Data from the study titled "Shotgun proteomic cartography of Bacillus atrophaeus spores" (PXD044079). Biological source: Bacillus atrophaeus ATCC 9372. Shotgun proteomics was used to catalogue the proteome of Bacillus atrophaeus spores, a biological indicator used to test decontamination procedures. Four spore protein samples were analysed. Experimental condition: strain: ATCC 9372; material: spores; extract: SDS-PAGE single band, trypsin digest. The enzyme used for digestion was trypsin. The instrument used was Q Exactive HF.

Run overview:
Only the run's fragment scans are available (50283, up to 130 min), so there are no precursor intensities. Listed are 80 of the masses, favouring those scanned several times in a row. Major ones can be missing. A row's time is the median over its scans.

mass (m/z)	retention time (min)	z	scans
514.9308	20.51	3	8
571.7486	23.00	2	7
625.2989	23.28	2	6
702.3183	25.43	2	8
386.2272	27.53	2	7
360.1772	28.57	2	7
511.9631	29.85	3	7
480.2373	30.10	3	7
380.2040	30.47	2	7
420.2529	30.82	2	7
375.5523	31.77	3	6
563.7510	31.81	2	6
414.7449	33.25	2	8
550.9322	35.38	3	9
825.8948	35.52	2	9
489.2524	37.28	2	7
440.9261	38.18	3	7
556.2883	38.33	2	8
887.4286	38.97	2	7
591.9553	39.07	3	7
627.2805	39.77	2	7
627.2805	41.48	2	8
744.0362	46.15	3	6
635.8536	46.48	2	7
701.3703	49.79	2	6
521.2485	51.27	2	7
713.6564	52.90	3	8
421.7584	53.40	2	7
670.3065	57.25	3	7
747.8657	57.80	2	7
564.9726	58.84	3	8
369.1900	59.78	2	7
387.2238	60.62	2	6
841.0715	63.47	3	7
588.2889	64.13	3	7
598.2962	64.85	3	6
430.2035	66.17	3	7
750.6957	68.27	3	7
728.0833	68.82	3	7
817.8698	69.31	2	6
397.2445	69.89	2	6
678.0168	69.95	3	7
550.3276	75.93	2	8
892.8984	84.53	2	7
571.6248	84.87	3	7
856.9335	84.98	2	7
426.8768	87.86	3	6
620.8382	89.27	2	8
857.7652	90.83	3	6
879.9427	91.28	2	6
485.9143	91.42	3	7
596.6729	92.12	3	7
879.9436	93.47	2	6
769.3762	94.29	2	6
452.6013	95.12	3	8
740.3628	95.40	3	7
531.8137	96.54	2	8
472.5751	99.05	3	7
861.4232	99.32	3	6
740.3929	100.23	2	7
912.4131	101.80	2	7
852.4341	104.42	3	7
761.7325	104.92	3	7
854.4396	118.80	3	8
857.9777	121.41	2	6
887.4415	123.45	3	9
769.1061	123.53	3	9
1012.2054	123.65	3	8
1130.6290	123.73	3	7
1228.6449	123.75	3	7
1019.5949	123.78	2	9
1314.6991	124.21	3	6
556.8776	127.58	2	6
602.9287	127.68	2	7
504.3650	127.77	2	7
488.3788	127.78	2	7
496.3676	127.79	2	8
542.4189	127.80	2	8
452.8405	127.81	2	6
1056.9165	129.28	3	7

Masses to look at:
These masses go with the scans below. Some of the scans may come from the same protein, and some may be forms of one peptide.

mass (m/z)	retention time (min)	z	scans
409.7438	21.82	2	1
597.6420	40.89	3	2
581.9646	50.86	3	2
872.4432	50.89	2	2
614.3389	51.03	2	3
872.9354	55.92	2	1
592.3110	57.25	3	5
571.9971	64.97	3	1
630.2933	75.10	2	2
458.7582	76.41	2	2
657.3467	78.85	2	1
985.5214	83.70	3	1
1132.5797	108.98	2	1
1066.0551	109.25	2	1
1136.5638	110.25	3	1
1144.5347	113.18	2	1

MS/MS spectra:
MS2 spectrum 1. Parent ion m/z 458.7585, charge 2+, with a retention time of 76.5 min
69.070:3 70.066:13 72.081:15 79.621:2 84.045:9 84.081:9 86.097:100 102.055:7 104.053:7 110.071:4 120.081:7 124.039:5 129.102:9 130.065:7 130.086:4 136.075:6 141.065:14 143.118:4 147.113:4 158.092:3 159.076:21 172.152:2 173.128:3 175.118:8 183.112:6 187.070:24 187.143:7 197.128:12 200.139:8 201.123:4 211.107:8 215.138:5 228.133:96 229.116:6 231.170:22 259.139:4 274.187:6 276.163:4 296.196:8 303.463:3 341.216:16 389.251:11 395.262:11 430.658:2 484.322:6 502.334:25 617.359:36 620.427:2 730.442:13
Suggested sequence: GEIDLLTR
Match confidence: 99%
Matched peaks:
84.045 imm. E-H2O
86.097 imm. L/I
102.055 imm. E
158.092 y1-NH3
159.076 a2
175.118 y1
187.070 b2
187.143 internal LT-CO
197.128 internal LT-H2O
201.123 internal ID-CO
215.138 internal LT
229.116 internal ID
259.139 y2-NH3
276.163 y2
389.251 y3
484.322 y4-H2O
502.334 y4
617.359 y5
730.442 y6

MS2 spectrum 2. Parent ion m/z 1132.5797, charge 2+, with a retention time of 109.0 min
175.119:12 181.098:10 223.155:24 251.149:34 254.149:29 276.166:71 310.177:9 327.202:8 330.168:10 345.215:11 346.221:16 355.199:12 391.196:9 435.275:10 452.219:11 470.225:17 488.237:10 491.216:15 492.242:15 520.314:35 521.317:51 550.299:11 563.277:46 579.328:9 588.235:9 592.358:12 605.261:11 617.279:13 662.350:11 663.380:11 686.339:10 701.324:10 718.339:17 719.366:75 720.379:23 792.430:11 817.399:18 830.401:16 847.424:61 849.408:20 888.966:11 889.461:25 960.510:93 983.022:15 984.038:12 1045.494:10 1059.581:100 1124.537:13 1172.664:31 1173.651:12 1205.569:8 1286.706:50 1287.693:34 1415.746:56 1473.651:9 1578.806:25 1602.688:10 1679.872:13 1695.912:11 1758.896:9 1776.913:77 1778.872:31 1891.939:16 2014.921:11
Suggested sequence: GTLTDPTYENIVIQGVATDTR
Match confidence: 99%
Matched peaks:
175.119 y1
254.149 b3-H2O
276.166 y2
327.202 internal NIV
330.168 internal LTD
355.199 b4-H2O
391.196 y3
470.225 b5-H2O
488.237 b5
491.216 internal PTYE
492.242 y4
563.277 y5
605.261 internal PTYEN
662.350 y6
686.339 b7
718.339 internal PTYENI
719.366 y7
830.401 y8-NH3
847.424 y8
849.408 b8
888.966 y16++
960.510 y9
1059.581 y10
1172.664 y11
1205.569 b11
1286.706 y12
1415.746 y13
1578.806 y14
1679.872 y15
1758.896 y16-H2O
1776.913 y16
1891.939 y17

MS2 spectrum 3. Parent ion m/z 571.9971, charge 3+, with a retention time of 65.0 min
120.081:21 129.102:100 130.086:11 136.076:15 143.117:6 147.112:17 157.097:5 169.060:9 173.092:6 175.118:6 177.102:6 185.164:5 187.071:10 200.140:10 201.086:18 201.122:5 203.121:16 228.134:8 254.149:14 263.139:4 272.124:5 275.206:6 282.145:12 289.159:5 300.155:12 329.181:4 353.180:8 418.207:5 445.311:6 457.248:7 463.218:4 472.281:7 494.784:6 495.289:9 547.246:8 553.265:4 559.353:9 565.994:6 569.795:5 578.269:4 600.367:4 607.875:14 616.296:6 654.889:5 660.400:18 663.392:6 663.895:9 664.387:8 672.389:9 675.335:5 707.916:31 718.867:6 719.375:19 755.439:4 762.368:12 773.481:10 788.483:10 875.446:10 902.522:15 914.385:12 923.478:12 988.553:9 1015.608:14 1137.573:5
Suggested sequence: EGIAEAKLEITNGLKK
Match confidence: 99%
Matched peaks:
129.102 y1-H2O
130.086 y1-NH3
147.112 y1
169.060 b2-H2O
187.071 b2
272.124 internal AEA
275.206 y2
282.145 b3-H2O
300.155 b3
329.181 internal EAK
353.180 b4-H2O
445.311 y4
472.281 y13+++
553.265 b6-H2O
559.353 y5
565.994 precursor-H2O+++
569.795 b11-NH3++
607.875 y11++
660.400 y6
663.392 y12-H2O++
663.895 y12-H2O++ iso1
672.389 y12++
707.916 y13++
773.481 y7
902.522 y8
923.478 b9-H2O
1015.608 y9

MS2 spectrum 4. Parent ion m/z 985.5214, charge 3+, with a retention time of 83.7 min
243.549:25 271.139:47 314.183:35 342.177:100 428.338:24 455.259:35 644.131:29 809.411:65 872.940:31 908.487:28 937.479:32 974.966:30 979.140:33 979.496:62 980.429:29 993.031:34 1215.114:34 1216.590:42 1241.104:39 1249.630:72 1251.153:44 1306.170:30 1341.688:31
Suggested sequence: GAAAAIAENQALKAGLNTANGHVTYEAVAR as its M+2 isotope
Match confidence: 60%
Not ruled out: something unlisted [40%]
Matched peaks:
271.139 b4
314.183 a5
342.177 b5
455.259 b6
809.411 y7
908.487 y8
993.031 y19++
1216.590 y11
1241.104 y24-NH3++
1249.630 y24++
1306.170 y25++
1341.688 y26++

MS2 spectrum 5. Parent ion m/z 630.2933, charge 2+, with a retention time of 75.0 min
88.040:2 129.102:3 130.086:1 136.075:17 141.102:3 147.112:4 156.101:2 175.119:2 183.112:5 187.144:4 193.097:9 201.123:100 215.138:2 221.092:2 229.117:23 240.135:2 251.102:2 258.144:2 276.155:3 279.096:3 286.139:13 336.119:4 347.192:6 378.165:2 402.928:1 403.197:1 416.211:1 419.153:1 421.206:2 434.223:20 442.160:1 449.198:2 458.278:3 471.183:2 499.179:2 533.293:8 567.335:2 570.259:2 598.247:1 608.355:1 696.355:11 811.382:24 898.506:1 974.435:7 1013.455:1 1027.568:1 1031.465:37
Suggested sequence: DLGYDYVSAEK
Match confidence: 99%
Matched peaks:
88.040 a1
129.102 y1-H2O
130.086 y1-NH3
136.075 imm. Y
147.112 y1
193.097 internal GY-CO
201.123 a2
221.092 internal GY
229.117 b2
251.102 internal YD-CO
258.144 a3
276.155 y2
279.096 internal YD
286.139 b3
336.119 internal GYD
347.192 y3
378.165 internal DYV
416.211 y4-H2O
421.206 a4
434.223 y4
442.160 internal YDY
449.198 b4
499.179 internal GYDY
533.293 y5
696.355 y6
811.382 y7
974.435 y8
1013.455 y9-H2O
1031.465 y9

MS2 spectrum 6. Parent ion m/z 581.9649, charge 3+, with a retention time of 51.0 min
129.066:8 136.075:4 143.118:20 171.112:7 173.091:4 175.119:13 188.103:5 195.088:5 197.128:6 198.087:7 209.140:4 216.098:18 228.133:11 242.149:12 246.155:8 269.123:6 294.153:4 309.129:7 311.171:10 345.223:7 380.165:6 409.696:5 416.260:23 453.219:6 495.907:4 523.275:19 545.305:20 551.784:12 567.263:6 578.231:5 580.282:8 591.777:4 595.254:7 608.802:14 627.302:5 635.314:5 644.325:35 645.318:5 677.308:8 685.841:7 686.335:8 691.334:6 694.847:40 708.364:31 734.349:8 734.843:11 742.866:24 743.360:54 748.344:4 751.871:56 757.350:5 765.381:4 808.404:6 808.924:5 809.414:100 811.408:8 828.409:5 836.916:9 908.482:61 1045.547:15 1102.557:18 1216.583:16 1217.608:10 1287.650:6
Suggested sequence: AGLNTANGHVTYEAVAR
Match confidence: 99%
Matched peaks:
129.066 b2
136.075 imm. Y
143.118 internal GL-CO
171.112 internal GL
173.091 internal TA
175.119 y1
188.103 internal NT-CO
195.088 internal GH
198.087 internal NT-H2O
216.098 internal NT
228.133 internal LN
242.149 b3
246.155 y2
294.153 internal GHV
309.129 internal NGH
345.223 y3
380.165 internal ANGH
409.696 b9-H2O++
416.260 y4
523.275 y9++
545.305 y5
551.784 y10++
591.777 b12-NH3++
608.802 y11++
635.314 y12-H2O++
644.325 y12++
685.841 y13-H2O++
686.335 y13-NH3++
691.334 y6-NH3
694.847 y13++
708.364 y6
742.866 y14-H2O++
743.360 y14-NH3++
751.871 y14++
808.404 y15++
809.414 y7
828.409 y16-NH3++
836.916 y16++
908.482 y8
1045.547 y9
1102.557 y10
1287.650 y12

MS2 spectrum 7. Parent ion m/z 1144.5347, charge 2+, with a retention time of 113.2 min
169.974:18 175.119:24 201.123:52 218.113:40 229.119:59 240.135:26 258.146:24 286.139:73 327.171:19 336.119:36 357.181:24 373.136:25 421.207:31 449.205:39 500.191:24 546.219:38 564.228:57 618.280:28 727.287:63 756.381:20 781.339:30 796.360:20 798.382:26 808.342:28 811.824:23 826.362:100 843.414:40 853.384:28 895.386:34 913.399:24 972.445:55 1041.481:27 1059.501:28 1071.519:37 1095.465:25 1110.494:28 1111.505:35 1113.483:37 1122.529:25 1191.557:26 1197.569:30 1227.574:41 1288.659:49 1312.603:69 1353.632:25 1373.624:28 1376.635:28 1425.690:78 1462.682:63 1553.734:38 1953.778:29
Relative to scan 5, the neutral mass is about 1028.48 Da heavier. Shared peaks include scan 5's b2, b3 and b4. Moved by the same mass: that scan's y4 to 1462.682 (y15 here).
Suggested sequence: DLGYDYVSAEKALQDESSVAGA
Match confidence: 99%
Matched peaks:
201.123 a2
218.113 y3
229.119 b2
258.146 a3
286.139 b3
336.119 internal GYD
373.136 internal QDE
421.207 a4
449.205 b4
546.219 b5-H2O
564.228 b5
727.287 b6
808.342 b7-H2O
826.362 b7
895.386 b8-H2O
913.399 b8
1095.465 b10-H2O
1113.483 b10
1312.603 b12
1425.690 b13
1462.682 y15
1553.734 b14

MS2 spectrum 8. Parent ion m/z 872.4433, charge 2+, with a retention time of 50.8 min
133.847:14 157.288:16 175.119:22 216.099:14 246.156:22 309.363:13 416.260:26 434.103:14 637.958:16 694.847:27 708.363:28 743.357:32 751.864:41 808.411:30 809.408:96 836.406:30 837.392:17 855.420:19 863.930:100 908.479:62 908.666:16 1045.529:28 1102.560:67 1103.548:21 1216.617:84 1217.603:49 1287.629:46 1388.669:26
The same neutral mass as scan 6, in a different charge state and at about the same time. Shared peaks include scan 6's y7, y8, y9, y10, y12, y13++, y14++ and y15++.
Suggested sequence: AGLNTANGHVTYEAVAR
Match confidence: 99%
Matched peaks:
175.119 y1
216.099 internal NT
246.156 y2
416.260 y4
694.847 y13++
708.363 y6
743.357 y14-NH3++
751.864 y14++
808.411 y15++
809.408 y7
836.406 b9
863.930 precursor-NH3++
908.479 y8
1045.529 y9
1102.560 y10
1216.617 y11
1287.629 y12
1388.669 y13

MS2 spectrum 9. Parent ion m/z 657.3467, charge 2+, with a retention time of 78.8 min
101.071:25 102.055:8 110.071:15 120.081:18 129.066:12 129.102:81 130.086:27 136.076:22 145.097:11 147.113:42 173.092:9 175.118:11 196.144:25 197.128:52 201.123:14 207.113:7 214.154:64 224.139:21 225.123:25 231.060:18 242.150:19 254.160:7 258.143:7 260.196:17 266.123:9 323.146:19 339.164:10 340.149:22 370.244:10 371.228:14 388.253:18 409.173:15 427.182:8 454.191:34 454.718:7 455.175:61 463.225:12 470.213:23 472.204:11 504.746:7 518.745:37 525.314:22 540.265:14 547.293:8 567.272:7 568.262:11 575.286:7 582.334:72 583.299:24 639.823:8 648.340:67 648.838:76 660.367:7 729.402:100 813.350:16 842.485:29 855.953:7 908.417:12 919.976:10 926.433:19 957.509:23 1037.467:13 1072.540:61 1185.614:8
Suggested sequence: QLDDIFGHQIK
Match confidence: 99%
Matched peaks:
101.071 a1
110.071 imm. H
120.081 imm. F
129.102 y1-H2O
130.086 y1-NH3
147.113 y1
214.154 a2
224.139 b2-H2O
225.123 b2-NH3
231.060 internal DD
242.150 b2
260.196 y2
266.123 internal HQ
323.146 internal GHQ
339.164 b3-H2O
340.149 b3-NH3
370.244 y3-H2O
371.228 y3-NH3
388.253 y3
454.191 b4-H2O
454.718 b8-H2O++
455.175 b4-NH3
470.213 internal FGHQ
472.204 b4
518.745 b9-H2O++
525.314 y4
567.272 b5-H2O
568.262 b5-NH3
575.286 b10-H2O++
582.334 y5
648.340 precursor-H2O++
648.838 precursor-NH3++
729.402 y6
842.485 y7
908.417 b8-H2O
926.433 b8
957.509 y8
1037.467 b9-NH3
1072.540 y9
1185.614 y10

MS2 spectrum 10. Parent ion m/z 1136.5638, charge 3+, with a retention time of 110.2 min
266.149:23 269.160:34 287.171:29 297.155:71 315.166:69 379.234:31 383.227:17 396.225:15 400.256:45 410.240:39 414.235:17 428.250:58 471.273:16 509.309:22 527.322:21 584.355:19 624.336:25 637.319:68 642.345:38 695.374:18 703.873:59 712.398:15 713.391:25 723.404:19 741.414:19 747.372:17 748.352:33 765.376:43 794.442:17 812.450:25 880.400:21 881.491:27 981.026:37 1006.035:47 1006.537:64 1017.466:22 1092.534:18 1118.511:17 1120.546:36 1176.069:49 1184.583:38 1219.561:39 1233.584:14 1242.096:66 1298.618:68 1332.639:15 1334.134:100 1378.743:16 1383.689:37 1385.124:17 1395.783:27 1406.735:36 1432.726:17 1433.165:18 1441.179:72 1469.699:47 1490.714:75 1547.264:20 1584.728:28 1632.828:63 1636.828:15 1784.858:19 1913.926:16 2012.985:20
Suggested sequence: AGSVIVDVAIDQGGIVETVDHITTHDQPTYEK
Match confidence: 90%
Matched peaks:
287.171 a4
297.155 b4-H2O
315.166 b4
400.256 a5
410.240 b5-H2O
428.250 b5
509.309 b6-H2O
527.322 b6
624.336 b7-H2O
637.319 y5
642.345 b7
723.404 b8-H2O
741.414 b8
747.372 y6-H2O
748.352 y6-NH3
765.376 y6
794.442 b9-H2O
812.450 b9
880.400 y7
1017.466 y8
1118.511 y9
1120.546 y20++
1176.069 y21-NH3++
1184.583 y21++
1219.561 y10
1233.584 y22-NH3++
1242.096 y22++
1298.618 y23++
1332.639 y11
1334.134 y24++
1378.743 b15-NH3
1383.689 y25++
1441.179 y26++
1469.699 y12
1490.714 y27++
1547.264 y28++
1584.728 y13
1784.858 y15
2012.985 y17
Likely also present: QVETILKENGVALPPALPEPPTANLNDIPAGAR, 3+, precursor 1135.96. Ions: y6 584.355, b13 1395.783, y14 1406.735, y16 1632.828

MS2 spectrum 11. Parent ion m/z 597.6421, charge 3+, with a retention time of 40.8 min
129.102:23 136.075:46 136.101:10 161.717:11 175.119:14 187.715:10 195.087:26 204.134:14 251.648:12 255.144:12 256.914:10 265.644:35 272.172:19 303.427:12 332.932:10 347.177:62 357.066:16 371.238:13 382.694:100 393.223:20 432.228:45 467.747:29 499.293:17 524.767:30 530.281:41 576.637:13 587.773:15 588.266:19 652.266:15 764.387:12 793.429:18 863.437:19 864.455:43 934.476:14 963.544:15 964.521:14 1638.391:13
Suggested sequence: HGVVHYAVANM[+15.9949]PGAVPR
Match confidence: 99%
Matched peaks:
136.075 imm. Y
175.119 y1
195.087 b2
255.144 y2-NH3
265.644 b5++
272.172 y2
347.177 b6++
371.238 y3
382.694 b7++
393.223 b4
432.228 b8++
467.747 b9++
499.293 y5
524.767 b10++
530.281 b5
764.387 b7
793.429 y8-CH4SO
934.476 b9

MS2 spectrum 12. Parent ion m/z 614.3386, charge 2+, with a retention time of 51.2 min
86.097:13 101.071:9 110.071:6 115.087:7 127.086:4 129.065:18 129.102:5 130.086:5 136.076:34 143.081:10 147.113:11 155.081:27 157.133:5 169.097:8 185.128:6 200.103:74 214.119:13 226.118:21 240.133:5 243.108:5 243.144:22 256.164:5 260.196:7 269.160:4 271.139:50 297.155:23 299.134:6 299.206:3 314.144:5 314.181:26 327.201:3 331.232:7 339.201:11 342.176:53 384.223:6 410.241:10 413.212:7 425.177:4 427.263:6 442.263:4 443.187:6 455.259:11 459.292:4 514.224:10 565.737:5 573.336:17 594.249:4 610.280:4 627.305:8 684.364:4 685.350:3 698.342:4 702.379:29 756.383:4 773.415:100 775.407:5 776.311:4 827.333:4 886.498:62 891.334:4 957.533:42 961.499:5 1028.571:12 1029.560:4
Suggested sequence: GAAAAIAENQALK
Match confidence: 99%
Matched peaks:
86.097 imm. L/I
101.071 a2
115.087 internal AA-CO
129.065 b2
129.102 y1-H2O
130.086 y1-NH3
143.081 internal AA
147.113 y1
157.133 internal AI-CO
185.128 internal AI
200.103 b3
214.119 internal AAA
243.108 internal NQ
243.144 a4
256.164 internal AAI
260.196 y2
271.139 b4
314.144 internal NQA
314.181 a5
327.201 internal AAAI
331.232 y3
342.176 b5
427.263 a6
442.263 y4-NH3
443.187 internal AENQ
455.259 b6
459.292 y4
573.336 y5
684.364 y6-H2O
685.350 y6-NH3
702.379 y6
756.383 y7-NH3
773.415 y7
886.498 y8
957.533 y9
1028.571 y10

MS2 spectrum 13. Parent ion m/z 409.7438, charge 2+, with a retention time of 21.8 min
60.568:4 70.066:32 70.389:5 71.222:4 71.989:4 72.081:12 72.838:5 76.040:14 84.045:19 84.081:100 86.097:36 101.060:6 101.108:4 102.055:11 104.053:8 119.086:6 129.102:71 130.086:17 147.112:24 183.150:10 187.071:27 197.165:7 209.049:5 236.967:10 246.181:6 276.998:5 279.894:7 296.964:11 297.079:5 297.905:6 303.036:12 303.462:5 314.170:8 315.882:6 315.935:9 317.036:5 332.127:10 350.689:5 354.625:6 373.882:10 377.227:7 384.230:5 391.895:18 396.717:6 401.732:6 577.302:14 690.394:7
Suggested sequence: KIAEMVK
Match confidence: 99%
Matched peaks:
72.081 imm. V
84.045 imm. E-H2O
84.081 imm. K-NH3
86.097 imm. L/I
101.108 a1
102.055 imm. E
104.053 imm. M
129.102 y1-H2O
130.086 y1-NH3
147.112 y1
246.181 y2
314.170 internal IAE
332.127 internal AEM
377.227 y3
577.302 y5
690.394 y6

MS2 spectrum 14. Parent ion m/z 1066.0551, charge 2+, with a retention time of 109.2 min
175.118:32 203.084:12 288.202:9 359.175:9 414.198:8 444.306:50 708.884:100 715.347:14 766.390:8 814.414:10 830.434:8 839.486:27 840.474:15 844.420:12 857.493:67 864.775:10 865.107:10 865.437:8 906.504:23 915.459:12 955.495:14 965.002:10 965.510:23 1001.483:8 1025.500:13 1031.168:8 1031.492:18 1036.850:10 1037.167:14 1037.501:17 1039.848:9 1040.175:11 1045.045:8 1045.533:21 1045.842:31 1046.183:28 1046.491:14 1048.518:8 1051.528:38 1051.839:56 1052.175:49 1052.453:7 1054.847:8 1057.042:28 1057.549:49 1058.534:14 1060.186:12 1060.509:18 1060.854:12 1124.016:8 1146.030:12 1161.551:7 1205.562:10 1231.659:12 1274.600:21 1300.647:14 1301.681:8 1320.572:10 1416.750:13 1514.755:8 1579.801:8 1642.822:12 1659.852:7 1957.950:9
Suggested sequence: MAVGLGADVTMIDLNADRLR
Match confidence: 99%
Matched peaks:
175.118 y1
203.084 b2
288.202 y2
359.175 b4
414.198 internal DLNA
444.306 y3
708.884 y12++
715.347 b8
766.390 y13++
814.414 b9
830.434 y15++
839.486 y7-H2O
840.474 y7-NH3
857.493 y7
915.459 b10
955.495 y8-NH3
965.002 y18++
1046.491 b11
1057.042 precursor-H2O++
1057.549 precursor-NH3++
1274.600 b13
1300.647 y11-NH3
1416.750 y12
1514.755 y13-NH3
1642.822 y15-NH3
1659.852 y15

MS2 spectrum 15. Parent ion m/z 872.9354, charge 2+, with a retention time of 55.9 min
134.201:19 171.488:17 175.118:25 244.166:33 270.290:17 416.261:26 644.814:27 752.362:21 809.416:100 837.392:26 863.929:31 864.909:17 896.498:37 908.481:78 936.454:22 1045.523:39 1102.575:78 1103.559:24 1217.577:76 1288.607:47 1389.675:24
Against scan 6, this peptide measures about 0.98 Da heavier. Shared peaks include that scan's y1, y4, y7, y8 and y10. Shifted by that mass, divided by the ion's charge: scan 6's y12 to 1288.607, y12++ to 644.814, y14++ to 752.362.
Suggested sequence: AGLNTAN[+0.9840]GHVTYEAVAR
Match confidence: 95%
Matched peaks:
175.118 y1
416.261 y4
644.814 y12++
752.362 y14++
809.416 y7
837.392 b9
863.929 precursor-H2O++
908.481 y8
936.454 b10
1045.523 y9
1102.575 y10
1217.577 y11
1288.607 y12
1389.675 y13

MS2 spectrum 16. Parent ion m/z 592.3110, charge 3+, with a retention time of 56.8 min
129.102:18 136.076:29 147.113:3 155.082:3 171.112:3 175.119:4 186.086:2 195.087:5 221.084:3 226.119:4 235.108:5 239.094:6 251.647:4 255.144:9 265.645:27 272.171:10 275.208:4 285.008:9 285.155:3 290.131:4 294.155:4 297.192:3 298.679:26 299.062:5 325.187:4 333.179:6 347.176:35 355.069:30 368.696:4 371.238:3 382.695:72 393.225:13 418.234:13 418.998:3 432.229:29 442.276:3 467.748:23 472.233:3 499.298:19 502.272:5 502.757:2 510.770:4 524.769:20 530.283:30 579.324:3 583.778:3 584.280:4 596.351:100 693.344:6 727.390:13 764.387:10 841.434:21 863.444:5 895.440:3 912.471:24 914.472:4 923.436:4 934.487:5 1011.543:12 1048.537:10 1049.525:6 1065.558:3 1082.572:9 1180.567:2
Relative to scan 11, this peptide measures about 15.99 Da lighter. Recurring here: scan 11's b8++, b9, b9++, b10++, y1, y2, y3 and y5.
Suggested sequence: HGVVHYAVANMPGAVPR
Match confidence: 99%
Matched peaks:
136.076 imm. Y
155.082 internal PG
171.112 internal AV
175.119 y1
186.086 internal AN
195.087 b2
226.119 internal PGA
235.108 internal YA
255.144 y2-NH3
265.645 b5++
272.171 y2
285.155 internal VAN
294.155 b3
298.679 y6++
325.187 internal PGAV
347.176 b6++
371.238 y3
382.695 b7++
393.225 b4
432.229 b8++
442.276 y4
467.748 b9++
499.298 y5
524.769 b10++
530.283 b5
579.324 y6-NH3
596.351 y6
693.344 b6
727.390 y7
764.387 b7
841.434 y8
863.444 b8
895.440 y9-NH3
912.471 y9
934.487 b9
1011.543 y10
1048.537 b10
1065.558 y11-NH3
1082.572 y11

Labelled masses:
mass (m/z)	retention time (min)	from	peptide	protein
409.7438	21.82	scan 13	KIAEMVK	murF
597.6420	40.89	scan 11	HGVVHYAVANM[+15.9949]PGAVPR	Alanine dehydrogenase (A0ABM5M0W5)
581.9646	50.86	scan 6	AGLNTANGHVTYEAVAR	Alanine dehydrogenase (A0ABM5M0W5)
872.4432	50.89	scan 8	AGLNTANGHVTYEAVAR	Alanine dehydrogenase (A0ABM5M0W5)
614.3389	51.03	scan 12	GAAAAIAENQALK	Alanine dehydrogenase (A0ABM5M0W5)
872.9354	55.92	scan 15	AGLNTAN[+0.9840]GHVTYEAVAR	Alanine dehydrogenase (A0ABM5M0W5)
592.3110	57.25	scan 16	HGVVHYAVANMPGAVPR	Alanine dehydrogenase (A0ABM5M0W5)
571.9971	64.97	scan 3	EGIAEAKLEITNGLKK	murF
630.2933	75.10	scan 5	DLGYDYVSAEK	Alanine dehydrogenase (A0ABM5M0W5)
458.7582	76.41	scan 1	GEIDLLTR	murF
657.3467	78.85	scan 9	QLDDIFGHQIK	Alanine dehydrogenase (A0ABM5M0W5)
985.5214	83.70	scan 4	GAAAAIAENQALKAGLNTANGHVTYEAVAR as its M+2 isotope (uncertain)	Alanine dehydrogenase (A0ABM5M0W5), if the peptide is right
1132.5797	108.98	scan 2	GTLTDPTYENIVIQGVATDTR	murF
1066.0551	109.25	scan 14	MAVGLGADVTMIDLNADRLR	Alanine dehydrogenase (A0ABM5M0W5)
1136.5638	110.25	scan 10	AGSVIVDVAIDQGGIVETVDHITTHDQPTYEK	Alanine dehydrogenase (A0ABM5M0W5)
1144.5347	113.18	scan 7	DLGYDYVSAEKALQDESSVAGA	Alanine dehydrogenase (A0ABM5M0W5)

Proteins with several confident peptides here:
- Scans 1, 2, 3 and 13: 4 peptides of UDP-N-acetylmuramoyl-tripeptide--D-alanyl-D-alanine ligase (murF, A0ABM5M5L4). These scans cover residues 8-35, 171-178 and 202-217 of its 455 residues.
- Scans 5, 6, 7, 8, 9, 10, 11, 12, 14, 15 and 16: 8 peptides of Alanine dehydrogenase (BATR1942_13785, A0ABM5M0W5). These scans cover residues 184-214, 258-306 and 327-378 of its 378 residues. Scan 4 may belong here too.